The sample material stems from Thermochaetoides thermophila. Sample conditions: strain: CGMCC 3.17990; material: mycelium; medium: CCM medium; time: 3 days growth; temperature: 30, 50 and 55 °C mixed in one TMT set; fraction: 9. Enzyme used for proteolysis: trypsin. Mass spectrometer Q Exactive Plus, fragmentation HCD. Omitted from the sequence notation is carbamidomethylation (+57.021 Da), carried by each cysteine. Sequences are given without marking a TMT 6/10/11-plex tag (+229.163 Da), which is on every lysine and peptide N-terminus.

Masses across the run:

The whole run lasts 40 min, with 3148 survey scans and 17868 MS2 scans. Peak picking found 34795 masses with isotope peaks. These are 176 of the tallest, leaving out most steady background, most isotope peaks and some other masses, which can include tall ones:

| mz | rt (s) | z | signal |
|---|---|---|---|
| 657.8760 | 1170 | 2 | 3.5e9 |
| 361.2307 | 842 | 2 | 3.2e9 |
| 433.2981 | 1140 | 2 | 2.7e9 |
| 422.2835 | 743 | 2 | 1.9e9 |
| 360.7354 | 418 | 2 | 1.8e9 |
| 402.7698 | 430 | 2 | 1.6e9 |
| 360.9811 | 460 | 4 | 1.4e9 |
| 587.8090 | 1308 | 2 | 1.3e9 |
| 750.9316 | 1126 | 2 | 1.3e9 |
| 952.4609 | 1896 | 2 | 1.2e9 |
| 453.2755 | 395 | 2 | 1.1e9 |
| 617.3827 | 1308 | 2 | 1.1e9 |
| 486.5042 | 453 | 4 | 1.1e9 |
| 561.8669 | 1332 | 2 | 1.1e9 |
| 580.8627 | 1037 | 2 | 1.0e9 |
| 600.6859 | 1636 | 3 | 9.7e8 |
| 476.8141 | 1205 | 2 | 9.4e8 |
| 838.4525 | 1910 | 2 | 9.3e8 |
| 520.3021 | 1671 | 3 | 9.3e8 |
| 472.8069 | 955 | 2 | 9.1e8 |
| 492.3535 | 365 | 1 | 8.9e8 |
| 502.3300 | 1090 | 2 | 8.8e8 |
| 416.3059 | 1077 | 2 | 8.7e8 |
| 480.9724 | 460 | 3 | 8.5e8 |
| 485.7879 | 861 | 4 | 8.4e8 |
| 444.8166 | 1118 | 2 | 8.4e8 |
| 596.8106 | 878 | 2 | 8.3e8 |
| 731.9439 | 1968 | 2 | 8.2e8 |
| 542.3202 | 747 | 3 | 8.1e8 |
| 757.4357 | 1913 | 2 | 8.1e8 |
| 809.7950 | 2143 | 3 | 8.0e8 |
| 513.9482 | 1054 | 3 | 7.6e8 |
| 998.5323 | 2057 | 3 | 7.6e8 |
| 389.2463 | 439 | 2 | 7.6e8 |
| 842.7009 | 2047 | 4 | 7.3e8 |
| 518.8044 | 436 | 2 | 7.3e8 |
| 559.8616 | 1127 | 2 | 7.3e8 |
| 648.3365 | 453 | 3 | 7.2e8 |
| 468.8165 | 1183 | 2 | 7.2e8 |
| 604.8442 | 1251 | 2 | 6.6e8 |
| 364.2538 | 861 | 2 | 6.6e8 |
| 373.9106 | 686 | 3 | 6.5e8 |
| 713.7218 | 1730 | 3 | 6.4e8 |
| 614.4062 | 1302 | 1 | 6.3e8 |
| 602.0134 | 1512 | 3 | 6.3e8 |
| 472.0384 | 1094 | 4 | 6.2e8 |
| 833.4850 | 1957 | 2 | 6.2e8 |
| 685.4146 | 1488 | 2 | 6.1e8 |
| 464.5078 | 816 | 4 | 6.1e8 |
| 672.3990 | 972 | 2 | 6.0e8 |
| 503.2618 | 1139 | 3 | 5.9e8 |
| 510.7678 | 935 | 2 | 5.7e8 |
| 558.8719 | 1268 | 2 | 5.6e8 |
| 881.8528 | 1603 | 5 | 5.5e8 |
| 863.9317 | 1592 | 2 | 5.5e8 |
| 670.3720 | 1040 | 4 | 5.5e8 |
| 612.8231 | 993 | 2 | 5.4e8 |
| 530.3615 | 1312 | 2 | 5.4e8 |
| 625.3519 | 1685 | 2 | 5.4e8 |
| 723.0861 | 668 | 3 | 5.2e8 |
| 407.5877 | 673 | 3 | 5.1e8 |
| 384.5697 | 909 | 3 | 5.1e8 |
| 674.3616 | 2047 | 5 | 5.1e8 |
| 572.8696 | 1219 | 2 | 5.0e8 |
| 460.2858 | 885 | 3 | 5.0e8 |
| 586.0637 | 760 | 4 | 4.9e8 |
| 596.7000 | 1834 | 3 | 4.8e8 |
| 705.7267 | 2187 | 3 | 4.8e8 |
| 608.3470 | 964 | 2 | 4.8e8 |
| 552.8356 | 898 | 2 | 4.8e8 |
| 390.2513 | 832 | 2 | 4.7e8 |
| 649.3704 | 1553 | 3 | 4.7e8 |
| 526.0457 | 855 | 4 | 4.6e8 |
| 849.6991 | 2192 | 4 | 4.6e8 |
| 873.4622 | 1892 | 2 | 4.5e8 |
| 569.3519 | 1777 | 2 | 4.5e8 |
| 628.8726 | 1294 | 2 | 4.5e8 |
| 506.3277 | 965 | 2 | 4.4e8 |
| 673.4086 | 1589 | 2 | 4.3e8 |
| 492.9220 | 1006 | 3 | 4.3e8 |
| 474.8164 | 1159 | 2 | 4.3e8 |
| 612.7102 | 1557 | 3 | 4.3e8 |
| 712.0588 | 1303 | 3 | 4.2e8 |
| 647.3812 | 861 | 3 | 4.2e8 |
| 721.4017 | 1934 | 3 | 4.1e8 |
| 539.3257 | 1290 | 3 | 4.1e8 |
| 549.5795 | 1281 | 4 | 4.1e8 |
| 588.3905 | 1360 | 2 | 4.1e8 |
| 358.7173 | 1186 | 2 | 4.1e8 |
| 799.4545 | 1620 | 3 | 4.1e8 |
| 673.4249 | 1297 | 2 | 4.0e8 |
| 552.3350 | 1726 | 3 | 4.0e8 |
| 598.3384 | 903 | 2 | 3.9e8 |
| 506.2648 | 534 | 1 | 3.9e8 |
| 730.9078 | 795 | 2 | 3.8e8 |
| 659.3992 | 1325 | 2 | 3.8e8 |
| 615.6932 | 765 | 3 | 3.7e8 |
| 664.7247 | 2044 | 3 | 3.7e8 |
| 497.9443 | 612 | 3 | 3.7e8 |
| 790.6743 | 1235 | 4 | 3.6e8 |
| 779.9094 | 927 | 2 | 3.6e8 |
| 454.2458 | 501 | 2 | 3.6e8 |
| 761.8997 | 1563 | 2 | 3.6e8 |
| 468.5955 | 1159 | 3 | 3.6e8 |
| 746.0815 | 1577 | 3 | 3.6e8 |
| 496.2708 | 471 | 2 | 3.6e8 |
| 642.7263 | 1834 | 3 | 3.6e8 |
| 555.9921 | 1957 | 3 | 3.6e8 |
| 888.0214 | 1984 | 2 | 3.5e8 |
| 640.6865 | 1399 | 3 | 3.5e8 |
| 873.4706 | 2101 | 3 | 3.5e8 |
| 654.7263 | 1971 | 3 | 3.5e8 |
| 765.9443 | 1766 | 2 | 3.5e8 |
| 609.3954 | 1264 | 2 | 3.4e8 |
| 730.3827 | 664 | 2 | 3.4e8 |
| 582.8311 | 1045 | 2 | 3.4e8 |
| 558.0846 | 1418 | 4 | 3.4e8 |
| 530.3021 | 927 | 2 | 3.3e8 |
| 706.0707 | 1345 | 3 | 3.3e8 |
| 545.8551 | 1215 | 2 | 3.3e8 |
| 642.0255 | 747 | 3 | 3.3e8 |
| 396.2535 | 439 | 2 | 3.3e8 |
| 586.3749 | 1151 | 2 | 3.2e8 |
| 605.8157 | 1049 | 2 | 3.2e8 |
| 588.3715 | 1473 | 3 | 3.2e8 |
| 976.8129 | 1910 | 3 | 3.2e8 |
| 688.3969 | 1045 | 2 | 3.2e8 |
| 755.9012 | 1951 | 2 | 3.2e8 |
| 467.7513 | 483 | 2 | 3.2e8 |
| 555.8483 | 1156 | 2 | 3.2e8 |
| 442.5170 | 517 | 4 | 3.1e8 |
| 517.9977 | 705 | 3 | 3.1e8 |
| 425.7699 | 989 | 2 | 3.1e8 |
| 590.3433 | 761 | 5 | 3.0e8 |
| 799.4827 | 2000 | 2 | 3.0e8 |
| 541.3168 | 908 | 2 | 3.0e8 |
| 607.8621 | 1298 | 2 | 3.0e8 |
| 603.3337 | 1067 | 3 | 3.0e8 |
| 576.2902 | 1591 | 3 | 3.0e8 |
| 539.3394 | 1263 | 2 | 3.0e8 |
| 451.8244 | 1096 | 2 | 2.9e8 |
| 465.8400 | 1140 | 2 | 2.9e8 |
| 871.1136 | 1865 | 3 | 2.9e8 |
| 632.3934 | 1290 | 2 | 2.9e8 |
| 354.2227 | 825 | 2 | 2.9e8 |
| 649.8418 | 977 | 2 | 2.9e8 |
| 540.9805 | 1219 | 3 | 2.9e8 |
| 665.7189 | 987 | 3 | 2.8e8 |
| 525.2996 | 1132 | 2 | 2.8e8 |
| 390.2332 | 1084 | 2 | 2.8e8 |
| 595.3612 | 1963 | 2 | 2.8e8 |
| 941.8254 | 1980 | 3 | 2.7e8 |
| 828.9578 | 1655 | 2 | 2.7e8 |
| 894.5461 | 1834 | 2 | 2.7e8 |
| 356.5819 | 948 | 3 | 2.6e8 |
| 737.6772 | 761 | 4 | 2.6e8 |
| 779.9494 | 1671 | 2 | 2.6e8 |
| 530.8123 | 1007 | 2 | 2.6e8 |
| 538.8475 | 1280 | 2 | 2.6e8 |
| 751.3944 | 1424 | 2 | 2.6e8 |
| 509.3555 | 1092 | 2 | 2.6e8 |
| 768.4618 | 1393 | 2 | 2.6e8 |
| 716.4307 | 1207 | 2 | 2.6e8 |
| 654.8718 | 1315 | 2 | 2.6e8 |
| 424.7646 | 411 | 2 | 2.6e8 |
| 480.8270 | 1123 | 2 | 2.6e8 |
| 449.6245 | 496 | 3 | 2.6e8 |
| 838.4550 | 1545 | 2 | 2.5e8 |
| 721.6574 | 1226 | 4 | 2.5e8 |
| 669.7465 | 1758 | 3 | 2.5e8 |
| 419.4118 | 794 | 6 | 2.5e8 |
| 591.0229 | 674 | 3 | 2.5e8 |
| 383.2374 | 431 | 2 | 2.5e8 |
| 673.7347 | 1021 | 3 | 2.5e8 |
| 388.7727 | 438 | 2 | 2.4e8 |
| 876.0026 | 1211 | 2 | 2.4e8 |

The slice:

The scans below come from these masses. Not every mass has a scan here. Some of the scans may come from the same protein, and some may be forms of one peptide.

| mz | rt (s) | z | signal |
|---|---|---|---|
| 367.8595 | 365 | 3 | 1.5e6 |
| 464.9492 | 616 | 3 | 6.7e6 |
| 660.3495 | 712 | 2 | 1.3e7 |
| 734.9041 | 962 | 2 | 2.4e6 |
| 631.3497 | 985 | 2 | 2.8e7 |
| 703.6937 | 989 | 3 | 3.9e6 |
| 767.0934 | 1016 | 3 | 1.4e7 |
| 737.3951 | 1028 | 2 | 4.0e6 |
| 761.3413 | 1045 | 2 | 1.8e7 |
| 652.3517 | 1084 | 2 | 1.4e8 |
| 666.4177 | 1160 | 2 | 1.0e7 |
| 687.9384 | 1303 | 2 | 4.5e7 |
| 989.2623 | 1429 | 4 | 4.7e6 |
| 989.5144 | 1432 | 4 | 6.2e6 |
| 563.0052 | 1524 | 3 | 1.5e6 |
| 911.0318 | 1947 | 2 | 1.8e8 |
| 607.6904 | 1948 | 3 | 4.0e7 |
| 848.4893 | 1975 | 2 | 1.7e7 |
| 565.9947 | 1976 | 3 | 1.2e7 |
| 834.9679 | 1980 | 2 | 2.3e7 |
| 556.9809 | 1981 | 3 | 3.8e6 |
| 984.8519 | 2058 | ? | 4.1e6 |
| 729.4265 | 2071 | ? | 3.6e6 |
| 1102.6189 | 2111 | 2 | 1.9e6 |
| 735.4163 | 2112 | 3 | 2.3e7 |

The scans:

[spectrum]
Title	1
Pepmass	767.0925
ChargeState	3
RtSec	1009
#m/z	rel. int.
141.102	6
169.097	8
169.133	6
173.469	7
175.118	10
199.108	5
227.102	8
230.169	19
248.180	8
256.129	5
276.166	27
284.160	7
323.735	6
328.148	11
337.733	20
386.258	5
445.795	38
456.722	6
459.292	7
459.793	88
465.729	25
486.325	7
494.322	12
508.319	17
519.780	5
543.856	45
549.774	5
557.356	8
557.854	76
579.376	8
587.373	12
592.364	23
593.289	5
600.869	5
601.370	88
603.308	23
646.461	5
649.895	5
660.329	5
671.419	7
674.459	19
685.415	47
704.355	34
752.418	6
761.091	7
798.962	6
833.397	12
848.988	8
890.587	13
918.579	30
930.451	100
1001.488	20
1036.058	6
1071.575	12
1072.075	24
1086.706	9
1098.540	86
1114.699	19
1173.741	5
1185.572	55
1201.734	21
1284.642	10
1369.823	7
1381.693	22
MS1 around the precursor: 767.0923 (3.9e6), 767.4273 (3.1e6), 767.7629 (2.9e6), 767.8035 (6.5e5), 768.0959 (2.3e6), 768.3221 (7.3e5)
Annotation: 141.102 is internal PA-CO | 169.097 is internal PA | 175.118 is y1 | 199.108 is internal TP | 227.102 is internal PE | 230.169 is tag ion | 256.129 is internal SPA | 276.166 is y2 | 284.160 is internal PVS | 328.148 is internal PET | 337.733 is b2++ | 386.258 is b3++ | 456.722 is y8-H2O++ | 459.793 is b4++ | 465.729 is y8++ | 508.319 is b5++ | 549.774 is y10++ | 557.854 is b6++ | 592.364 is b7-H2O++ | 593.289 is y11++ | 601.370 is b7++ | 603.308 is y5 | 646.461 is a2 | 649.895 is b8++ | 674.459 is b2 | 685.415 is b9++ | 704.355 is y6 | 761.091 is prec-H2O+++ | 833.397 is y7 | 848.988 is b12++ | 890.587 is a4 | 918.579 is b4 | 930.451 is y8 | 1001.488 is y9 | 1086.706 is a6 | 1098.540 is y10 | 1114.699 is b6 | 1173.741 is a7 | 1185.572 is y11 | 1201.734 is b7 | 1284.642 is y12 | 1369.823 is b9 | 1381.693 is y13
Match: SKPFPVSPAPETPTETR (near certain, 99%)
Source protein: Pyrimidine-specific carbamoyl phosphate synthase-aspartate carbamoyl transferase (CTHT_0032600, G0S583, Chaetomium thermophilum)

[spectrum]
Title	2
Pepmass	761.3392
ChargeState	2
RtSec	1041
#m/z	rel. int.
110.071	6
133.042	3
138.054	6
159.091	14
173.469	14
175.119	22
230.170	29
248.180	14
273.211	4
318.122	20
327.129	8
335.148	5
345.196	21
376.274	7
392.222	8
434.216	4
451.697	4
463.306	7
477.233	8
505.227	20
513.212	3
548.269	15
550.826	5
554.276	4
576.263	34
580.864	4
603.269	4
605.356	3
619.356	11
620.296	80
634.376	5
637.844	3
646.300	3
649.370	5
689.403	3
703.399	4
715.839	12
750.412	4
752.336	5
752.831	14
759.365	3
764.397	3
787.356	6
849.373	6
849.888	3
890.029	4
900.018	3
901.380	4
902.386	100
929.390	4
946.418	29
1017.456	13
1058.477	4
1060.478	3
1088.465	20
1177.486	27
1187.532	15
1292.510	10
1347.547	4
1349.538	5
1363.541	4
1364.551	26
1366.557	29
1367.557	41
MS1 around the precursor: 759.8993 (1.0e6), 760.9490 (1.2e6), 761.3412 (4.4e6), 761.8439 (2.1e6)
Annotation: 133.042 is C(cam) immonium | 159.091 is W immonium | 175.119 is y1 | 230.170 is tag ion | 318.122 is y2-NH3 | 327.129 is internal PND | 335.148 is y2 | 345.196 is b1 | 434.216 is y3 | 477.233 is a2 | 505.227 is b2 | 513.212 is internal PNDW | 548.269 is a3 | 576.263 is b3 | 603.269 is y4-NH3 | 620.296 is y4 | 752.336 is prec-H2O++ | 752.831 is prec-NH3++ | 759.365 is a5 | 787.356 is b5 | 849.373 is y6 | 902.386 is b6 | 929.390 is y7-NH3 | 946.418 is y7 | 1017.456 is y8 | 1088.465 is b7 | 1177.486 is y9 | 1187.532 is b8
Match: DCAPNDWVCR (near certain, 99%)
Source protein: Palmitoyl-protein thioesterase 1 (CTHT_0037260, G0S7W8, Chaetomium thermophilum)

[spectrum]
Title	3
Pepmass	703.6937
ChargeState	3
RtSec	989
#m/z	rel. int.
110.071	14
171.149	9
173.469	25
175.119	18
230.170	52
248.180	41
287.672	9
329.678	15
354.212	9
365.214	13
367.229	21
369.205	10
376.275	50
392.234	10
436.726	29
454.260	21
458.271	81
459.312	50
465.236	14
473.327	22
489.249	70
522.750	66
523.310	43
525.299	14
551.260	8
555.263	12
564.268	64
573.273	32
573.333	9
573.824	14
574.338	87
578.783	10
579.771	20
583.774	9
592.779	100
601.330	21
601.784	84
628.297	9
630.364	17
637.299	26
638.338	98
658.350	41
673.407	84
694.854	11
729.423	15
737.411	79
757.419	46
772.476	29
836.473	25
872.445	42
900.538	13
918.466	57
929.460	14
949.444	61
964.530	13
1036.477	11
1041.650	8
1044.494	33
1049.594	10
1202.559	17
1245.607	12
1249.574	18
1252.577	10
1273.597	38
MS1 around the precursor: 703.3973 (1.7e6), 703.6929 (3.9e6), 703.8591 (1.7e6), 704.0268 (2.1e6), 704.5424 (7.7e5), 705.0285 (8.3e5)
Annotation: 110.071 is H immonium | 230.170 is tag ion | 329.678 is b4++ | 367.229 is b1 | 369.205 is y4++ | 376.275 is y1 | 436.726 is b6++ | 454.260 is b2 | 459.312 is y2-CH4SO | 465.236 is b7++ | 522.750 is b8++ | 523.310 is y2 | 564.268 is b9-H2O++ | 573.273 is b9++ | 573.333 is a3 | 574.338 is y3-CH4SO | 592.779 is b10-H2O++ | 601.330 is b3 | 601.784 is b10++ | 628.297 is b11-H2O++ | 637.299 is b11++ | 638.338 is y3 | 658.350 is b4 | 673.407 is y4-CH4SO | 729.423 is a5 | 737.411 is y4 | 757.419 is b5 | 772.476 is y5-CH4SO | 836.473 is y5 | 872.445 is b6 | 900.538 is y7-CH4SO | 929.460 is b7 | 964.530 is y7 | 1044.494 is b8 | 1202.559 is b10 | 1245.607 is a11 | 1273.597 is b11
Match: HSFGVN(+0.98)GDTGAVVDM(+15.99)K (near certain, 99%)
Source protein: T-complex protein 1 subunit gamma (CTHT_0002430, G0RZC0, Chaetomium thermophilum)

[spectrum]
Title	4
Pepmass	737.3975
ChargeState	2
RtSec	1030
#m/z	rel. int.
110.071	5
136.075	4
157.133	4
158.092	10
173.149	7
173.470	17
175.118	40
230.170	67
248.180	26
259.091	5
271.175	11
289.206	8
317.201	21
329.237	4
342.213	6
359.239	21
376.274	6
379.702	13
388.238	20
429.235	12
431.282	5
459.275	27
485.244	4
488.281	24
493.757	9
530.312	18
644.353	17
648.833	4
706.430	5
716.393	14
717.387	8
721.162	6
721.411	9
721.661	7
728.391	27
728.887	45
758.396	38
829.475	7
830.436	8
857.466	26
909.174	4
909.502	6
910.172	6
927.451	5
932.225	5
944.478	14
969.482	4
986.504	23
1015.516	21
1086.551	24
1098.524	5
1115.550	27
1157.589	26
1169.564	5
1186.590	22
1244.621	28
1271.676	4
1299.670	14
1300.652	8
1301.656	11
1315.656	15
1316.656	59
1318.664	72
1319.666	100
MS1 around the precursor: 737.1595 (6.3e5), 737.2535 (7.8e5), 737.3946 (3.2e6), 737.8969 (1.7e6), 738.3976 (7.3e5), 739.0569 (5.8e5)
Annotation: 158.092 is y1-NH3 | 175.118 is y1 | 230.170 is tag ion | 259.091 is internal EE | 271.175 is y2-NH3 | 289.206 is a1 | 317.201 is b1 | 342.213 is y3-NH3 | 359.239 is y3 | 388.238 is b2 | 431.282 is a3 | 459.275 is b3 | 488.281 is y4 | 530.312 is b4 | 644.353 is b5 | 716.393 is y6 | 728.391 is prec-H2O++ | 728.887 is prec-NH3++ | 758.396 is b6 | 829.475 is a7 | 830.436 is y7 | 857.466 is b7 | 927.451 is y8-NH3 | 944.478 is y8 | 969.482 is b8-NH3 | 986.504 is b8 | 1015.516 is y9 | 1086.551 is y10 | 1098.524 is b9-NH3 | 1115.550 is b9 | 1157.589 is y11 | 1169.564 is b10-NH3 | 1186.590 is b10 | 1271.676 is a11 | 1299.670 is b11
Match: SAAANNVEEALR (near certain, 99%)
Source protein: Pyrimidine-specific carbamoyl phosphate synthase-aspartate carbamoyl transferase (CTHT_0032600, G0S583, Chaetomium thermophilum)

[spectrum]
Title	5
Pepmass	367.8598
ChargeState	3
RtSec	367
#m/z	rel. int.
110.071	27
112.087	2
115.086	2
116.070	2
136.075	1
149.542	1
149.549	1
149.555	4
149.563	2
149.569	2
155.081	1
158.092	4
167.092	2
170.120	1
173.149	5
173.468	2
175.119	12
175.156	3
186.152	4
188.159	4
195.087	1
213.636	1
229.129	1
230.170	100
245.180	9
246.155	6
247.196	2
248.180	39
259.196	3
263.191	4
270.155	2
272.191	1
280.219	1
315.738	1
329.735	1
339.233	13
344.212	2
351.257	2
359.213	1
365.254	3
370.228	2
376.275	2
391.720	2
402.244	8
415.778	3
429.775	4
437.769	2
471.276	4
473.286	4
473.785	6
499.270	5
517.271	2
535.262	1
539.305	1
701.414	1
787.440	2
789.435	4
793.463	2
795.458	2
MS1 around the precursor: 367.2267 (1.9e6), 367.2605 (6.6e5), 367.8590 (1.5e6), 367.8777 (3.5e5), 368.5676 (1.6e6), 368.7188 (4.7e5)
Annotation: 110.071 is H immonium | 112.087 is R-NH3 immonium | 158.092 is y1-NH3 | 175.119 is y1 | 230.170 is tag ion | 270.155 is y5++ | 370.228 is b2-CH4SO | 402.244 is y4 | 499.270 is b3-CH4SO | 539.305 is y5
Match: M(+15.99)GEHGGLR (very likely, 90%)
Source protein: Protein YIP (CTHT_0044610, G0S955, Chaetomium thermophilum)

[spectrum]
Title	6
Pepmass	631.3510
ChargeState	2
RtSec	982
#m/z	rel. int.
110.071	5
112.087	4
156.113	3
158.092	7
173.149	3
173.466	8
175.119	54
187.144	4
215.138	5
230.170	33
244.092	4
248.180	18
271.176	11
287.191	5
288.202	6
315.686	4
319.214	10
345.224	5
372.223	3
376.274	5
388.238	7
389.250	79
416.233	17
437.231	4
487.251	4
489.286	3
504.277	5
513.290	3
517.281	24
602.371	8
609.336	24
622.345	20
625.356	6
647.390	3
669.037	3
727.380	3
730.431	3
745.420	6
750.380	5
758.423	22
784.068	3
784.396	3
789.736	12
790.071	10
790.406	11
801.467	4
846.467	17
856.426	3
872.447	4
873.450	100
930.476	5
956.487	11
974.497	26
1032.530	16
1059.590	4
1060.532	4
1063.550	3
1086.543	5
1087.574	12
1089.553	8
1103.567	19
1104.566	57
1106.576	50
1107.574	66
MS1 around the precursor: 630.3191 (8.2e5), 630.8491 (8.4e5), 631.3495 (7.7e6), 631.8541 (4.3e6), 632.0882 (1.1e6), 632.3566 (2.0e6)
Annotation: 112.087 is R-NH3 immonium | 158.092 is y1-NH3 | 175.119 is y1 | 187.144 is internal TL-CO | 215.138 is internal TL | 230.170 is tag ion | 244.092 is internal QD | 271.176 is y2-NH3 | 287.191 is b1 | 288.202 is y2 | 372.223 is y3-NH3 | 388.238 is a2 | 389.250 is y3 | 416.233 is b2 | 487.251 is y4-NH3 | 489.286 is a3 | 504.277 is y4 | 517.281 is b3 | 622.345 is prec-H2O++ | 730.431 is a5 | 745.420 is y6 | 758.423 is b5 | 846.467 is y7 | 856.426 is b6-NH3 | 873.450 is b6 | 956.487 is b7-H2O | 974.497 is b7 | 1059.590 is a8 | 1087.574 is b8
Match: GETLQDTLR (near certain, 99%)
Source protein: Pyrimidine-specific carbamoyl phosphate synthase-aspartate carbamoyl transferase (CTHT_0032600, G0S583, Chaetomium thermophilum)

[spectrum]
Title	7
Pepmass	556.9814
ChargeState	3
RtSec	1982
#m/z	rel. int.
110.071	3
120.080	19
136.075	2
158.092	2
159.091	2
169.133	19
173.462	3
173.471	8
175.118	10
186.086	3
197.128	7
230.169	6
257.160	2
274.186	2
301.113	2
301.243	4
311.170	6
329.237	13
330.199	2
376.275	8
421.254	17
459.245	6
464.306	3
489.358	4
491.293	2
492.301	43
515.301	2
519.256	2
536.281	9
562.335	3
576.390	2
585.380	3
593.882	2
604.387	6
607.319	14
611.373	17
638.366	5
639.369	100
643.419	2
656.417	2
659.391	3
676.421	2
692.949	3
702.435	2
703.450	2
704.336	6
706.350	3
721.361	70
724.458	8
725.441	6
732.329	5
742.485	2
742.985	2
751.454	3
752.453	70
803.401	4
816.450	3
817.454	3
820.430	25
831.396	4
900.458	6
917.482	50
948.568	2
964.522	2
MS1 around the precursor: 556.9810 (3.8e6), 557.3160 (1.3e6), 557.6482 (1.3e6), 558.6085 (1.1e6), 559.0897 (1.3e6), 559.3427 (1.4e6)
Annotation: 120.080 is F immonium | 136.075 is Y immonium | 158.092 is y1-NH3 | 169.133 is internal PV-CO | 175.118 is y1 | 186.086 is internal NA | 197.128 is internal PV | 230.169 is tag ion | 257.160 is y2-NH3 | 274.186 is y2 | 301.113 is internal NAD | 301.243 is a1 | 311.170 is internal PVN | 329.237 is b1 | 421.254 is y3 | 459.245 is y8++ | 464.306 is a2 | 492.301 is b2 | 519.256 is y4-NH3 | 536.281 is y4 | 607.319 is y5 | 611.373 is a3 | 639.369 is b3 | 704.336 is y6-NH3 | 721.361 is y6 | 724.458 is a4 | 752.453 is b4 | 803.401 is y7-NH3 | 820.430 is y7 | 900.458 is y8-NH3 | 917.482 is y8 | 948.568 is b6
Match: VYFLPVNADFVR (near certain, 99%)
Source protein: Pyrimidine-specific carbamoyl phosphate synthase-aspartate carbamoyl transferase (CTHT_0032600, G0S583, Chaetomium thermophilum)
Another precursor seems to contribute: LLEACFVDLK, charge 3, m/z 555.99; its peaks: 376.275 is y1 | 489.358 is y2 | 585.380 is b3 | 604.387 is y3 | 656.417 is b4 | 703.450 is y4 | 816.450 is b5

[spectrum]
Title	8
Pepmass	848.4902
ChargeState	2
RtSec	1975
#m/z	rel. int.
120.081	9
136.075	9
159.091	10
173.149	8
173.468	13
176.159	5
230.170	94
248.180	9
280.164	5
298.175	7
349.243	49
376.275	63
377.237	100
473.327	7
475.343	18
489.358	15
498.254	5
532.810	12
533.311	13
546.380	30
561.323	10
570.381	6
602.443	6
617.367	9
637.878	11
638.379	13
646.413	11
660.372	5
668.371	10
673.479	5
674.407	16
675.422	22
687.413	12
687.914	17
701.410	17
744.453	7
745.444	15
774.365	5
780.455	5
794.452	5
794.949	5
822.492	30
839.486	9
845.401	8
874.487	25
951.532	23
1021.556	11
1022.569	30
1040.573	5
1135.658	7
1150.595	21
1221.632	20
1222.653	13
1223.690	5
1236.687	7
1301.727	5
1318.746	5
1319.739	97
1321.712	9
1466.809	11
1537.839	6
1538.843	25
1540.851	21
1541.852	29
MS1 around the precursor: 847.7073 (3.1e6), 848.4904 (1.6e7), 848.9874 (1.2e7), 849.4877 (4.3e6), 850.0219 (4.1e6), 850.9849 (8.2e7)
Annotation: 120.081 is F immonium | 230.170 is tag ion | 280.164 is internal PSL-H2O | 298.175 is internal PSL | 349.243 is a1 | 376.275 is y1 | 377.237 is b1 | 475.343 is y2 | 498.254 is internal PSLAE | 546.380 is y3 | 561.323 is b3 | 646.413 is a4 | 660.372 is y10++ | 674.407 is b4 | 675.422 is y4 | 745.444 is b5 | 822.492 is y5 | 839.486 is prec-H2O++ | 874.487 is b6 | 951.532 is y6 | 1021.556 is b7 | 1022.569 is y7 | 1135.658 is y8 | 1150.595 is b8 | 1221.632 is b9 | 1301.727 is y10-H2O | 1319.739 is y10
Match: FPSLAEFEAVK (near certain, 99%)
Source protein: Pyrimidine-specific carbamoyl phosphate synthase-aspartate carbamoyl transferase (CTHT_0032600, G0S583, Chaetomium thermophilum)

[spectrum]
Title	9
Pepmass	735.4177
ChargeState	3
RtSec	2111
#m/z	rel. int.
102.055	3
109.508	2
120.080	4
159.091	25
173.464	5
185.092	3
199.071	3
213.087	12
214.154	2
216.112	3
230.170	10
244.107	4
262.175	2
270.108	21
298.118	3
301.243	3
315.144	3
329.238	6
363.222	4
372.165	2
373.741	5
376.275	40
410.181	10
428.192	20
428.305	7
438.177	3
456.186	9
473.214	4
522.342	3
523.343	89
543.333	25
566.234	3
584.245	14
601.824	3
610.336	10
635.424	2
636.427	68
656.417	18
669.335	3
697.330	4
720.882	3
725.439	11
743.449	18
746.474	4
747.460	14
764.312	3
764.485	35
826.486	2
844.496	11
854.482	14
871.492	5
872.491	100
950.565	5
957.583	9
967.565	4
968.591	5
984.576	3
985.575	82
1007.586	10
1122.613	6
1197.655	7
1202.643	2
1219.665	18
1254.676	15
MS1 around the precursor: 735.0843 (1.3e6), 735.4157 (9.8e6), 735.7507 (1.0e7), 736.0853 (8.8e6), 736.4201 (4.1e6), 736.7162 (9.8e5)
Annotation: 102.055 is E immonium | 120.080 is F immonium | 159.091 is W immonium | 185.092 is internal PD-CO | 213.087 is internal PD | 216.112 is internal GW-CO | 230.170 is tag ion | 244.107 is internal GW | 262.175 is y2++ | 270.108 is internal PDG | 301.243 is a1 | 315.144 is internal WQ | 329.238 is b1 | 372.165 is internal GWQ | 376.275 is y1 | 428.305 is b2 | 456.186 is internal PDGW | 523.343 is y2 | 543.333 is b3 | 584.245 is internal PDGWQ | 601.824 is y8-NH3++ | 610.336 is y8++ | 636.427 is y3 | 656.417 is b4 | 697.330 is internal PDGWQL | 725.439 is b5-H2O | 743.449 is b5 | 746.474 is y4-H2O | 747.460 is y4-NH3 | 764.485 is y4 | 844.496 is a6 | 854.482 is b6-H2O | 872.491 is b6 | 950.565 is y5 | 957.583 is a7 | 967.565 is b7-H2O | 985.575 is b7 | 1007.586 is y6 | 1122.613 is y7 | 1197.655 is b9 | 1202.643 is y8-NH3 | 1219.665 is y8 | 1254.676 is b10
Match: VVDLSELPDGWQLFK (near certain, 99%)
Source protein: Phosphoglycerate mutase family-like protein (CTHT_0044310, G0S927, Chaetomium thermophilum)

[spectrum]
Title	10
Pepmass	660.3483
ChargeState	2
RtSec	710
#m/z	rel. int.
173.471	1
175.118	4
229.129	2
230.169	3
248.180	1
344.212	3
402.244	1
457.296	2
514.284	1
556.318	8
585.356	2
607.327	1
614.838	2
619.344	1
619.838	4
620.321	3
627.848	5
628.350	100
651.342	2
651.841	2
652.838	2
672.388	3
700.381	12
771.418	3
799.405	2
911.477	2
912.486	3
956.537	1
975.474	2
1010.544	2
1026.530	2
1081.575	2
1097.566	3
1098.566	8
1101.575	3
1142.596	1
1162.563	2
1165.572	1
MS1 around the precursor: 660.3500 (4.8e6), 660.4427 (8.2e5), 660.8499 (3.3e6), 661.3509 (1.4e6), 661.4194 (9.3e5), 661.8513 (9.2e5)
Annotation: 175.118 is y1 | 229.129 is y2-NH3 | 230.169 is tag ion | 344.212 is b1 | 402.244 is y4 | 457.296 is b2 | 556.318 is y6-CH4SO | 585.356 is b3 | 620.321 is y6 | 628.350 is prec-CH4SO++ | 651.342 is prec-H2O++ | 651.841 is prec-NH3++ | 672.388 is a4 | 700.381 is b4 | 771.418 is b5 | 799.405 is y8-CH4SO | 911.477 is b7-CH4SO | 912.486 is y9-CH4SO | 975.474 is b7 | 1010.544 is b8-CH4SO | 1081.575 is b9-CH4SO
Match: NLQDAM(+15.99)GVAR (near certain, 99%)
Source protein: T-complex protein 1 subunit gamma (CTHT_0002430, G0RZC0, Chaetomium thermophilum)

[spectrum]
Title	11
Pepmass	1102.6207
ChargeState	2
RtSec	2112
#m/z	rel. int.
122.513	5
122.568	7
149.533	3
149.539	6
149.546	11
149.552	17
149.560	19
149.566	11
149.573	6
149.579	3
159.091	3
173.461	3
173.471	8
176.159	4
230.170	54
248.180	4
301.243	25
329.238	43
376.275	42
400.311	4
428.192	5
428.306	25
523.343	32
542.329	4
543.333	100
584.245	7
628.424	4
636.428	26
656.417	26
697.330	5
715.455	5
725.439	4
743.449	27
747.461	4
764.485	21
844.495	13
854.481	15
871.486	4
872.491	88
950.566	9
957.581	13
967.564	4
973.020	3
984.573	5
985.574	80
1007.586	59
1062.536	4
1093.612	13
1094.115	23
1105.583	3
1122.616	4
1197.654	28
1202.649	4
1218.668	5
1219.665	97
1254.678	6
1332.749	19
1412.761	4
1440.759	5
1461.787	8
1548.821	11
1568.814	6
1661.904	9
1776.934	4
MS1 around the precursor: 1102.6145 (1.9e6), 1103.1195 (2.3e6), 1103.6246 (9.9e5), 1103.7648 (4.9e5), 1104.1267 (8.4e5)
Same neutral mass as scan 9, at another charge and at about the same time. The peaks in common include scan 9's y1, y2, y3, y4, y5, y6, y7 and y8.
Annotation: 159.091 is W immonium | 230.170 is tag ion | 301.243 is a1 | 329.238 is b1 | 376.275 is y1 | 400.311 is a2 | 428.306 is b2 | 523.343 is y2 | 543.333 is b3 | 584.245 is internal PDGWQ | 628.424 is a4 | 636.428 is y3 | 656.417 is b4 | 697.330 is internal PDGWQL | 715.455 is a5 | 725.439 is b5-H2O | 743.449 is b5 | 747.461 is y4-NH3 | 764.485 is y4 | 844.495 is a6 | 854.481 is b6-H2O | 872.491 is b6 | 950.566 is y5 | 957.581 is a7 | 967.564 is b7-H2O | 985.574 is b7 | 1007.586 is y6 | 1093.612 is prec-H2O++ | 1094.115 is prec-NH3++ | 1105.583 is y7-NH3 | 1122.616 is y7 | 1197.654 is b9 | 1202.649 is y8-NH3 | 1219.665 is y8 | 1254.678 is b10 | 1332.749 is y9 | 1412.761 is a11 | 1440.759 is b11 | 1461.787 is y10 | 1548.821 is y11 | 1568.814 is b12 | 1661.904 is y12 | 1776.934 is y13
Match: VVDLSELPDGWQLFK (near certain, 99%)
Source protein: Phosphoglycerate mutase family-like protein (CTHT_0044310, G0S927, Chaetomium thermophilum)

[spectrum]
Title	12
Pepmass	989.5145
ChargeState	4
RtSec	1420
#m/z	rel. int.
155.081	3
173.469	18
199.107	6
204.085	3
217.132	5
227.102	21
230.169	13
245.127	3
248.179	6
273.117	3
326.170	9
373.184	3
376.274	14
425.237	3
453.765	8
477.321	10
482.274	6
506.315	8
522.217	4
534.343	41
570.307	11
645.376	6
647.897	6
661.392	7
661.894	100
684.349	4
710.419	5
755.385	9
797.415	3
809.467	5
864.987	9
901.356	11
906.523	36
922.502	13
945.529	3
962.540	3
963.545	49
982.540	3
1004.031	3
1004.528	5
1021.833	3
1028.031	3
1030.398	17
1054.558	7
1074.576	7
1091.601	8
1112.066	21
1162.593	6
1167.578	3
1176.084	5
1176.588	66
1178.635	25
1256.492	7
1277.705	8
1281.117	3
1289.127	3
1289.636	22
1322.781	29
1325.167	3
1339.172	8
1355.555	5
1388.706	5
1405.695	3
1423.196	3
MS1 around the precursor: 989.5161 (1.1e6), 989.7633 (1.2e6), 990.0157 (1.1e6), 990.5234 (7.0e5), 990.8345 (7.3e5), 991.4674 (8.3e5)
Annotation: 155.081 is internal GP | 199.107 is internal EP-CO | 217.132 is internal PF-CO | 227.102 is internal EP | 230.169 is tag ion | 245.127 is internal PF | 273.117 is internal SQG | 326.170 is internal PEV | 373.184 is internal PFQ | 376.274 is y1 | 425.237 is internal PEVV | 453.765 is y6++ | 477.321 is y2 | 482.274 is y7++ | 522.217 is internal PPPDD | 534.343 is y3 | 570.307 is b4 | 645.376 is y4-NH3 | 661.894 is b9++ | 684.349 is b5 | 710.419 is b10++ | 755.385 is b6 | 809.467 is y5 | 864.987 is b13++ | 906.523 is y6 | 922.502 is b14++ | 945.529 is y7-H2O | 963.545 is y7 | 1004.031 is b15++ | 1004.528 is b15++ M+1 | 1054.558 is b16++ | 1074.576 is y8-NH3 | 1091.601 is y8 | 1112.066 is b17++ | 1167.578 is b18-H2O++ | 1176.588 is b18++ | 1178.635 is y9 | 1277.705 is y10 | 1281.117 is b20-NH3++ | 1289.636 is b20++ | 1322.781 is b9 | 1339.172 is b21++ | 1388.706 is b22++
Match: AGPDNAPLKPPPDDYTDEPEVVSQGPFQGTK with an M+1 precursor (near certain, 99%)
Source protein: Acyl-CoA thioesterase-like protein (CTHT_0014910, G0S1V0, Chaetomium thermophilum)

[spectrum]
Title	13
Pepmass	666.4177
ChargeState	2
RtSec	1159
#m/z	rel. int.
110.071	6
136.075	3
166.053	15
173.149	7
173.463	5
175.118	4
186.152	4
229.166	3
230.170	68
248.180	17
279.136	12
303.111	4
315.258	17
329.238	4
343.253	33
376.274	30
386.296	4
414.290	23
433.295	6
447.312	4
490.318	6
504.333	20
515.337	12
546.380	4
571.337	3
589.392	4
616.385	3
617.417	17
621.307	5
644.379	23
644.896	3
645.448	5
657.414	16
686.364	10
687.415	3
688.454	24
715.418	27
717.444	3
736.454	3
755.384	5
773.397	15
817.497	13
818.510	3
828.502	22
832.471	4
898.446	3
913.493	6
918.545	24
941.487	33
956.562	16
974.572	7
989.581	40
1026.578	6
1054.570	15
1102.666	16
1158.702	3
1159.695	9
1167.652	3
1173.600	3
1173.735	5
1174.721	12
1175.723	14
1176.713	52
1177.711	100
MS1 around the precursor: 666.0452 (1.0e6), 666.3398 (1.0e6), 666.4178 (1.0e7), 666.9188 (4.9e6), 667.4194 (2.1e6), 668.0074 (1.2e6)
Annotation: 230.170 is tag ion | 315.258 is a1 | 343.253 is b1 | 376.274 is y1 | 386.296 is a2 | 414.290 is b2 | 504.333 is y2 | 515.337 is b3 | 616.385 is a4 | 617.417 is y3 | 644.379 is b4 | 657.414 is prec-H2O++ | 688.454 is y4 | 715.418 is b5 | 817.497 is y5 | 828.502 is b6 | 918.545 is y6 | 956.562 is b7 | 989.581 is y7
Match: LATEALQK (near certain, 99%)
Source protein: Dioxygenase-like protein (CTHT_0012010, G0S117, Chaetomium thermophilum)

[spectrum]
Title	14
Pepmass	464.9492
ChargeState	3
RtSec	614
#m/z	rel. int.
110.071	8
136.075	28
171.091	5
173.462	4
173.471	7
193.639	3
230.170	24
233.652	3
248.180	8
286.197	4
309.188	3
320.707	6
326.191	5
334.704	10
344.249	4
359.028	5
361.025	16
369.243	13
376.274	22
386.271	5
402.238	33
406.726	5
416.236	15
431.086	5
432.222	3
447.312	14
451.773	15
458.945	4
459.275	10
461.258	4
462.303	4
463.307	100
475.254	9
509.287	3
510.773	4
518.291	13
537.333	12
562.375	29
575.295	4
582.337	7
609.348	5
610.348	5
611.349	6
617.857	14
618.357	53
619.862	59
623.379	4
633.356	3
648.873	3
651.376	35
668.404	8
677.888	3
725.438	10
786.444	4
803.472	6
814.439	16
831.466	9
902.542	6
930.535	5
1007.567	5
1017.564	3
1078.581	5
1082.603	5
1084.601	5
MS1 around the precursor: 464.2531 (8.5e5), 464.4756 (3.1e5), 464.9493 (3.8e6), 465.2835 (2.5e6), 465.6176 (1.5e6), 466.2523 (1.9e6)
Annotation: 136.075 is Y immonium | 193.639 is b1++ | 230.170 is tag ion | 233.652 is b2-NH3++ | 326.191 is b4-NH3++ | 334.704 is b4++ | 376.274 is y1 | 386.271 is b1 | 416.236 is b5++ | 458.945 is prec-H2O+++ | 459.275 is prec-NH3+++ | 463.307 is y2 | 509.287 is b7++ | 537.333 is b3-NH3 | 562.375 is y3 | 651.376 is b4-NH3 | 668.404 is b4 | 725.438 is y4 | 803.472 is a5 | 814.439 is b5-NH3 | 831.466 is b5 | 902.542 is a6 | 930.535 is b6 | 1007.567 is y7 | 1017.564 is b7
Match: RPANYVSK (near certain, 99%)
Source protein: Pyrimidine-specific carbamoyl phosphate synthase-aspartate carbamoyl transferase (CTHT_0032600, G0S583, Chaetomium thermophilum)

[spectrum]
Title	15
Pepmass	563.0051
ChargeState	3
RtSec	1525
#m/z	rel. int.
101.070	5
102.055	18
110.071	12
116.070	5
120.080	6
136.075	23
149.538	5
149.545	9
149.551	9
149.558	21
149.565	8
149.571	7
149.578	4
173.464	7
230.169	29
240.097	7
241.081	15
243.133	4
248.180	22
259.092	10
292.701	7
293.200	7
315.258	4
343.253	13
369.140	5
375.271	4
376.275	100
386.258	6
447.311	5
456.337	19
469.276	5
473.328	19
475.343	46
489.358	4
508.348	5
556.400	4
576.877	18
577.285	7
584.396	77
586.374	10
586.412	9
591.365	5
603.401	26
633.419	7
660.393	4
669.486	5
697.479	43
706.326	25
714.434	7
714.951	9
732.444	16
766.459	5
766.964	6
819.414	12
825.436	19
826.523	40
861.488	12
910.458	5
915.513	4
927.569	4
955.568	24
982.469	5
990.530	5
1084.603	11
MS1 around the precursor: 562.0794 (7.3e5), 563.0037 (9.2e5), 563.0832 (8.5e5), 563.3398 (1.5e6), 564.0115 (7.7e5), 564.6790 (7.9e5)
Annotation: 101.070 is Q immonium | 102.055 is E immonium | 230.169 is tag ion | 241.081 is internal EE-H2O | 243.133 is internal IE | 259.092 is internal EE | 315.258 is a1 | 343.253 is b1 | 376.275 is y1 | 456.337 is b2 | 475.343 is y2 | 556.400 is a3 | 584.396 is b3 | 586.374 is y3-NH3 | 603.401 is y3 | 669.486 is a4 | 697.479 is b4 | 714.434 is y4-H2O | 732.444 is y4 | 826.523 is b5 | 861.488 is y5 | 927.569 is a6 | 955.568 is b6 | 990.530 is y6 | 1084.603 is b7
Match: ILQIEEEQVK (near certain, 99%)
Source protein: T-complex protein 1 subunit gamma (CTHT_0002430, G0RZC0, Chaetomium thermophilum)

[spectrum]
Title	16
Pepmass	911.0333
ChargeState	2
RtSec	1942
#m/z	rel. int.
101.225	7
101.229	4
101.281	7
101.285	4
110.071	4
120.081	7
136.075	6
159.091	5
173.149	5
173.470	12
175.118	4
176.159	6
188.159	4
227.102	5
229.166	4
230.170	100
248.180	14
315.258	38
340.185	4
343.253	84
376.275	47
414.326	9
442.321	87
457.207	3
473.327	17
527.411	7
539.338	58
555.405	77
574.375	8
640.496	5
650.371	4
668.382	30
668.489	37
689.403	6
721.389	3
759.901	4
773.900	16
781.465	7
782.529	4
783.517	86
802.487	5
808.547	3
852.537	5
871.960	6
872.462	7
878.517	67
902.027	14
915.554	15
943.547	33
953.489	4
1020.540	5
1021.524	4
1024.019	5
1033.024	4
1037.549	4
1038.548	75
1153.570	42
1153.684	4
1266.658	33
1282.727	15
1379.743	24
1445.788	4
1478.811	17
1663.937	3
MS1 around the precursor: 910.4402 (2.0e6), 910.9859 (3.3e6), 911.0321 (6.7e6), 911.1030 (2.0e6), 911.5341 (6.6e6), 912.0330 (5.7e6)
Annotation: 136.075 is Y immonium | 230.170 is tag ion | 315.258 is a1 | 340.185 is internal PLE | 343.253 is b1 | 376.275 is y1 | 414.326 is a2 | 442.321 is b2 | 527.411 is a3 | 539.338 is y2 | 555.405 is b3 | 640.496 is a4 | 650.371 is y3-H2O | 668.382 is y3 | 668.489 is b4 | 781.465 is y4 | 783.517 is b5 | 878.517 is y5 | 902.027 is prec-H2O++ | 915.554 is a6 | 943.547 is b6 | 1020.540 is y6-H2O | 1021.524 is y6-NH3 | 1038.548 is y6 | 1153.570 is y7 | 1153.684 is b8 | 1266.658 is y8 | 1282.727 is b9 | 1379.743 is y9 | 1445.788 is b10 | 1478.811 is y10
Match: IVLLDCPLEYK (near certain, 99%)
Source protein: T-complex protein 1 subunit gamma (CTHT_0002430, G0RZC0, Chaetomium thermophilum)

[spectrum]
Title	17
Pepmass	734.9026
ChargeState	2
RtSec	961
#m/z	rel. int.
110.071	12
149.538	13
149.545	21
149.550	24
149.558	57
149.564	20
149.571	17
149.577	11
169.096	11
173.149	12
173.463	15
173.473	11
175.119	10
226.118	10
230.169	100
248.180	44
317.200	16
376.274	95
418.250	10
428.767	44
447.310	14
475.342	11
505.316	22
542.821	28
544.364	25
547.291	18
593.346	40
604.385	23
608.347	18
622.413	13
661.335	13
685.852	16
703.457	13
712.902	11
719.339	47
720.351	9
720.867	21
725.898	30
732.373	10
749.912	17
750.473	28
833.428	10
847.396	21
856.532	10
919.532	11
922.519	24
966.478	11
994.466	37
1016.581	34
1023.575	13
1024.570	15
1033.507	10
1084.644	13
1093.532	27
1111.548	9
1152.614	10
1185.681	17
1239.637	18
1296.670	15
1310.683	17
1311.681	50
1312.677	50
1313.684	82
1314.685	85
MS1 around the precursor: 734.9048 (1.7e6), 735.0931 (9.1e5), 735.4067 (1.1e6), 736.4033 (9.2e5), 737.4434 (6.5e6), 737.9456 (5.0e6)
Annotation: 230.169 is tag ion | 317.200 is b1 | 376.274 is y1 | 418.250 is b2 | 475.342 is y2 | 547.291 is b3 | 622.413 is y3 | 719.339 is b5 | 725.898 is prec-H2O++ | 750.473 is y4 | 847.396 is b6 | 922.519 is y6 | 994.466 is b7 | 1093.532 is b8 | 1152.614 is y8
Match: STEGN(+0.98)QFVK (near certain, 98%)
Source protein: Eukaryotic peptide chain release factor subunit 1-like protein (CTHT_0023060, G0S4P5, Chaetomium thermophilum)

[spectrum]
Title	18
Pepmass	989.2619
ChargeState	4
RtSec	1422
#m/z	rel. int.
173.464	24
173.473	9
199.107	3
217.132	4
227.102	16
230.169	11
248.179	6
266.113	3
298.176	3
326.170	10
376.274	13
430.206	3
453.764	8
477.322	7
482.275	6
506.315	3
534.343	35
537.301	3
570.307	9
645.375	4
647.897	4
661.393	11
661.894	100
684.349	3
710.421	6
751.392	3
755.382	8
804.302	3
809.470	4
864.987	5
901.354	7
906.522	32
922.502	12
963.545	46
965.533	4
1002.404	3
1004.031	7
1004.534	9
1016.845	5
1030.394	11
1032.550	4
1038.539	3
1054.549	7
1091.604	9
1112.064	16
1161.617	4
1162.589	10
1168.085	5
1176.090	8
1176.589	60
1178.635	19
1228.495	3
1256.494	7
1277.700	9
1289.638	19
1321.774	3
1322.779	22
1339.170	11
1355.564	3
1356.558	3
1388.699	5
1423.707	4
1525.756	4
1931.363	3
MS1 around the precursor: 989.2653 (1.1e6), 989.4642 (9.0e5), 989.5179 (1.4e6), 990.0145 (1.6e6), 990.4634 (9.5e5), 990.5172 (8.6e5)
Annotation: 199.107 is internal EP-CO | 227.102 is internal EP | 230.169 is tag ion | 326.170 is internal PEV | 376.274 is y1 | 430.206 is internal QGPF | 453.764 is y6++ | 477.322 is y2 | 482.275 is y7++ | 534.343 is y3 | 537.301 is y8-H2O++ | 570.307 is b4 | 645.375 is y4-NH3 | 661.894 is b9++ | 684.349 is b5 | 710.421 is b10++ | 755.382 is b6 | 809.470 is y5 | 864.987 is b13++ | 906.522 is y6 | 922.502 is b14++ | 963.545 is y7 | 1004.031 is b15++ | 1004.534 is b15++ M+1 | 1054.549 is b16++ | 1091.604 is y8 | 1112.064 is b17++ | 1161.617 is y9-NH3 | 1168.085 is b18-NH3++ | 1176.589 is b18++ | 1178.635 is y9 | 1277.700 is y10 | 1289.638 is b20++ | 1322.779 is b9 | 1339.170 is b21++ | 1388.699 is b22++ | 1423.707 is b23-NH3++
Match: AGPDNAPLKPPPDDYTDEPEVVSQGPFQGTK (near certain, 99%)
Source protein: Acyl-CoA thioesterase-like protein (CTHT_0014910, G0S1V0, Chaetomium thermophilum)

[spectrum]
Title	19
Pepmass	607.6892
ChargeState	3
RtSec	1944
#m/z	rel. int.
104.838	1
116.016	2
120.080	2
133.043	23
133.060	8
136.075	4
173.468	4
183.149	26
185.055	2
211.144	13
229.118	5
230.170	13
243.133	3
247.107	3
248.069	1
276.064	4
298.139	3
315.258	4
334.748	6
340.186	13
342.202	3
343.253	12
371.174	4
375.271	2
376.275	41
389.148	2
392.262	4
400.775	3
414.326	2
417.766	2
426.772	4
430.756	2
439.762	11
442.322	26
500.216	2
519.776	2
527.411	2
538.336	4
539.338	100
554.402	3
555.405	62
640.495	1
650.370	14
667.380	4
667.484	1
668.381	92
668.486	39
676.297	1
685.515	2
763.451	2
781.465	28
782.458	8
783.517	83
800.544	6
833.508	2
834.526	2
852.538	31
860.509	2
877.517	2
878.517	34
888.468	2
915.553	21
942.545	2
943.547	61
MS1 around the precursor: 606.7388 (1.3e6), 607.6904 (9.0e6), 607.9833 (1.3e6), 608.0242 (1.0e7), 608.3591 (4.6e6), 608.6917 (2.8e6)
Same neutral mass as scan 16, in a different charge state and at about the same time. The peaks in common include scan 16's b4, b5, b6, y1, y2, y3, y4 and y5.
Annotation: 133.043 is C(cam) immonium | 136.075 is Y immonium | 183.149 is internal PL-CO | 211.144 is internal PL | 229.118 is internal LD | 230.170 is tag ion | 243.133 is internal LE | 248.069 is internal DC-CO | 276.064 is internal DC | 315.258 is a1 | 340.186 is internal PLE | 342.202 is internal LLD | 343.253 is b1 | 371.174 is internal CPL | 376.275 is y1 | 389.148 is internal LDC | 414.326 is a2 | 430.756 is y5-H2O++ | 439.762 is y5++ | 442.322 is b2 | 500.216 is internal CPLE | 519.776 is y6++ | 527.411 is a3 | 539.338 is y2 | 555.405 is b3 | 640.495 is a4 | 650.370 is y3-H2O | 668.381 is y3 | 668.486 is b4 | 763.451 is y4-H2O | 781.465 is y4 | 783.517 is b5 | 860.509 is y5-H2O | 878.517 is y5 | 915.553 is a6 | 943.547 is b6
Match: IVLLDCPLEYK (near certain, 99%)
Source protein: T-complex protein 1 subunit gamma (CTHT_0002430, G0RZC0, Chaetomium thermophilum)

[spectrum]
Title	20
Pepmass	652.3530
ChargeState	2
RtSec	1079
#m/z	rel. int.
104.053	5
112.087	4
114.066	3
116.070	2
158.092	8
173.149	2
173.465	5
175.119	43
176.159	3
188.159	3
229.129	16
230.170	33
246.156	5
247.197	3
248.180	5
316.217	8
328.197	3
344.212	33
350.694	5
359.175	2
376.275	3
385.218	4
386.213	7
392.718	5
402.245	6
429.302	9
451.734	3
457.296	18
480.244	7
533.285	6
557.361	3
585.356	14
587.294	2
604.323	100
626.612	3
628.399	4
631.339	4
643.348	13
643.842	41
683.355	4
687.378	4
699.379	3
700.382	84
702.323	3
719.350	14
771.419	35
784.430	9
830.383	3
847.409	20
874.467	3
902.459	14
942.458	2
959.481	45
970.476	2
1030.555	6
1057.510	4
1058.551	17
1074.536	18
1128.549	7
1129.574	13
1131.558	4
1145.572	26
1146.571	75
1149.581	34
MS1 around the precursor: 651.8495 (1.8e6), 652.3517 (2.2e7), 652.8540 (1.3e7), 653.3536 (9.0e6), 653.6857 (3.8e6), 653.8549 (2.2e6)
Against scan 10, this peptide measures about 15.99 Da lighter. Recurring here: that scan's b1, b2, b3, b4, b5, y1 and y4. Shifted by that mass: scan 10's b7 to 959.481, y6 to 604.323.
Annotation: 104.053 is M immonium | 112.087 is R-NH3 immonium | 158.092 is y1-NH3 | 175.119 is y1 | 229.129 is y2-NH3 | 230.170 is tag ion | 246.156 is y2 | 316.217 is a1 | 328.197 is y3-NH3 | 344.212 is b1 | 359.175 is internal AMGV | 385.218 is y4-NH3 | 402.245 is y4 | 429.302 is a2 | 457.296 is b2 | 533.285 is y5 | 557.361 is a3 | 585.356 is b3 | 587.294 is y6-NH3 | 604.323 is y6 | 643.348 is prec-H2O++ | 643.842 is prec-NH3++ | 683.355 is b4-NH3 | 700.382 is b4 | 702.323 is y7-NH3 | 719.350 is y7 | 771.419 is b5 | 830.383 is y8-NH3 | 847.409 is y8 | 874.467 is a6 | 902.459 is b6 | 942.458 is b7-NH3 | 959.481 is b7 | 1030.555 is a8 | 1058.551 is b8
Match: NLQDAMGVAR (near certain, 99%)
Source protein: T-complex protein 1 subunit gamma (CTHT_0002430, G0RZC0, Chaetomium thermophilum)

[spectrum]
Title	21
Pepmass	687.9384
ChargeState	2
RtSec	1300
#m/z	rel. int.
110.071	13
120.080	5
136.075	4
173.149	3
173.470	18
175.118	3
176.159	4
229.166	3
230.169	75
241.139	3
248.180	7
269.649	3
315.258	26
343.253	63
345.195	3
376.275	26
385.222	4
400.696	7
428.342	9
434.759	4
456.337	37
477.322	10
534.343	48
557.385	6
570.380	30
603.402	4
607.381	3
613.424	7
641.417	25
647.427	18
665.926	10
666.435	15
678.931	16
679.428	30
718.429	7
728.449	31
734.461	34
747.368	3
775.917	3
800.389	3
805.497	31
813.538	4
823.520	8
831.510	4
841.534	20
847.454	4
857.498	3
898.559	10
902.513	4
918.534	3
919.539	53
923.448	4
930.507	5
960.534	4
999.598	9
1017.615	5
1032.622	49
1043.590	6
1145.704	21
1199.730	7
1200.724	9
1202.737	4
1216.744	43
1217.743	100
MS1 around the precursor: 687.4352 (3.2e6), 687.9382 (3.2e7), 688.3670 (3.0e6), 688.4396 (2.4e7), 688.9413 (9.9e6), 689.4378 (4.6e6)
Annotation: 230.169 is tag ion | 315.258 is a1 | 343.253 is b1 | 376.275 is y1 | 428.342 is a2 | 456.337 is b2 | 477.322 is y2 | 534.343 is y3 | 570.380 is b3 | 613.424 is a4 | 641.417 is b4 | 647.427 is y4 | 678.931 is prec-H2O++ | 679.428 is prec-NH3++ | 728.449 is b5 | 734.461 is y5 | 805.497 is y6 | 813.538 is a6 | 823.520 is b6-H2O | 841.534 is b6 | 898.559 is b7 | 902.513 is y7-NH3 | 919.539 is y7 | 999.598 is b8 | 1032.622 is y8
Match: LINASIGTK (near certain, 99%)
Source protein: T-complex protein 1 subunit gamma (CTHT_0002430, G0RZC0, Chaetomium thermophilum)

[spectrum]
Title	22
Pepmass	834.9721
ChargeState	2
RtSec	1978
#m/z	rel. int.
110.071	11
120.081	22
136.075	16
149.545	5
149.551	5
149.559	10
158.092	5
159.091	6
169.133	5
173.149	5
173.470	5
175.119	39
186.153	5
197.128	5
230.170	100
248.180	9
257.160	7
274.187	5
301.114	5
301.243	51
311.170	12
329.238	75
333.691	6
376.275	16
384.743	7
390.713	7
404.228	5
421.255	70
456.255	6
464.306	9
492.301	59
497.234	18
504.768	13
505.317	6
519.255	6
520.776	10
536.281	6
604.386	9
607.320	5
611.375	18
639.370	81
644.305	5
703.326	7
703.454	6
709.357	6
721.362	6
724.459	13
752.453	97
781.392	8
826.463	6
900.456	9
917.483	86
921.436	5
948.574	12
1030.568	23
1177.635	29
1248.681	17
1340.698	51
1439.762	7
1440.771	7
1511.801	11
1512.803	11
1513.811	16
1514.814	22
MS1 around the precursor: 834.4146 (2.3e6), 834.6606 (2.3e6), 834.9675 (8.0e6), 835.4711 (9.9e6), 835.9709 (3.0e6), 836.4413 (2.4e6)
The same neutral mass as scan 7, in a different charge state and at about the same time. The peaks in common include that scan's b6, y1, y2, y3, y4, y5, y6 and y8.
Annotation: 120.081 is F immonium | 136.075 is Y immonium | 158.092 is y1-NH3 | 169.133 is internal PV-CO | 175.119 is y1 | 197.128 is internal PV | 230.170 is tag ion | 257.160 is y2-NH3 | 274.187 is y2 | 301.114 is internal NAD | 301.243 is a1 | 311.170 is internal PVN | 329.238 is b1 | 404.228 is y3-NH3 | 421.255 is y3 | 464.306 is a2 | 492.301 is b2 | 497.234 is internal PVNAD | 519.255 is y4-NH3 | 536.281 is y4 | 607.320 is y5 | 611.375 is a3 | 639.370 is b3 | 644.305 is internal PVNADF | 721.362 is y6 | 724.459 is a4 | 752.453 is b4 | 900.456 is y8-NH3 | 917.483 is y8 | 948.574 is b6 | 1030.568 is y9 | 1177.635 is y10 | 1248.681 is b9 | 1340.698 is y11
Match: VYFLPVNADFVR (very likely, 90%)
Source protein: Pyrimidine-specific carbamoyl phosphate synthase-aspartate carbamoyl transferase (CTHT_0032600, G0S583, Chaetomium thermophilum)

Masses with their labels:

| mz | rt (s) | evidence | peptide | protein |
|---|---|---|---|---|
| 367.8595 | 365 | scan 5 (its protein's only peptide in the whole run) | M(+15.99)GEHGGLR | Protein YIP (G0S955) (rests on one peptide) |
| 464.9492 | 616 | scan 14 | RPANYVSK | Pyrimidine-specific carbamoyl phosphate synthase-aspartate carbamoyl transferase (G0S583) |
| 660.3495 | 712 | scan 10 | NLQDAM(+15.99)GVAR | T-complex protein 1 subunit gamma (G0RZC0) |
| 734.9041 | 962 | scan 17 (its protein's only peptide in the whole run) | STEGN(+0.98)QFVK | Eukaryotic peptide chain release factor subunit 1-like protein (G0S4P5) (rests on one peptide) |
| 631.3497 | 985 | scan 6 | GETLQDTLR | Pyrimidine-specific carbamoyl phosphate synthase-aspartate carbamoyl transferase (G0S583) |
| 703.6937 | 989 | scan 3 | HSFGVN(+0.98)GDTGAVVDM(+15.99)K | T-complex protein 1 subunit gamma (G0RZC0) |
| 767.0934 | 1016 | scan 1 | SKPFPVSPAPETPTETR | Pyrimidine-specific carbamoyl phosphate synthase-aspartate carbamoyl transferase (G0S583) |
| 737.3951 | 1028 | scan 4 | SAAANNVEEALR | Pyrimidine-specific carbamoyl phosphate synthase-aspartate carbamoyl transferase (G0S583) |
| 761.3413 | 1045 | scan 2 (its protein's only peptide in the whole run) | DCAPNDWVCR | Palmitoyl-protein thioesterase 1 (G0S7W8) (rests on one peptide) |
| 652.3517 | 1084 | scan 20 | NLQDAMGVAR | T-complex protein 1 subunit gamma (G0RZC0) |
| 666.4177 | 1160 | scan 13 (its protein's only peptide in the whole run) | LATEALQK | Dioxygenase-like protein (G0S117) (rests on one peptide) |
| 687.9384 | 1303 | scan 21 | LINASIGTK | T-complex protein 1 subunit gamma (G0RZC0) |
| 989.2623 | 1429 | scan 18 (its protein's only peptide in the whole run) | AGPDNAPLKPPPDDYTDEPEVVSQGPFQGTK | Acyl-CoA thioesterase-like protein (G0S1V0) (rests on one peptide) |
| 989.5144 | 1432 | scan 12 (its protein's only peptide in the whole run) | AGPDNAPLKPPPDDYTDEPEVVSQGPFQGTK with an M+1 precursor | Acyl-CoA thioesterase-like protein (G0S1V0) (rests on one peptide) |
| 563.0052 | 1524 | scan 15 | ILQIEEEQVK | T-complex protein 1 subunit gamma (G0RZC0) |
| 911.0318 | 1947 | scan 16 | IVLLDCPLEYK | T-complex protein 1 subunit gamma (G0RZC0) |
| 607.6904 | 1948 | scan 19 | IVLLDCPLEYK | T-complex protein 1 subunit gamma (G0RZC0) |
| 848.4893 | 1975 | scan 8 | FPSLAEFEAVK | Pyrimidine-specific carbamoyl phosphate synthase-aspartate carbamoyl transferase (G0S583) |
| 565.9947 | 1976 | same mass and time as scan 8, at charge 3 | FPSLAEFEAVK | Pyrimidine-specific carbamoyl phosphate synthase-aspartate carbamoyl transferase (G0S583) |
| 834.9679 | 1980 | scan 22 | VYFLPVNADFVR | Pyrimidine-specific carbamoyl phosphate synthase-aspartate carbamoyl transferase (G0S583) |
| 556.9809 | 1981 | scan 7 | VYFLPVNADFVR | Pyrimidine-specific carbamoyl phosphate synthase-aspartate carbamoyl transferase (G0S583) |
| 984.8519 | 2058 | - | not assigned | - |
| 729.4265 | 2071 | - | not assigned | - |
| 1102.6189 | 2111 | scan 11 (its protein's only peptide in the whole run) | VVDLSELPDGWQLFK | Phosphoglycerate mutase family-like protein (G0S927) (rests on one peptide) |
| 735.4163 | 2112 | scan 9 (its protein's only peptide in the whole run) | VVDLSELPDGWQLFK | Phosphoglycerate mutase family-like protein (G0S927) (rests on one peptide) |

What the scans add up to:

- Scans 1, 4, 6, 7, 8, 14 and 22: 6 peptides of Pyrimidine-specific carbamoyl phosphate synthase-aspartate carbamoyl transferase (CTHT_0032600, G0S583, Chaetomium thermophilum). These scans cover residues 512-523, 592-603, 1466-1473, 1872-1888, 2033-2041 and 2182-2192 of its 2253 residues.
- Scans 3, 10, 15, 16, 19, 20 and 21: 5 peptides of T-complex protein 1 subunit gamma (CTHT_0002430, G0RZC0, Chaetomium thermophilum). These scans cover residues 177-185, 260-270, 289-298, 412-421 and 497-512 of its 562 residues.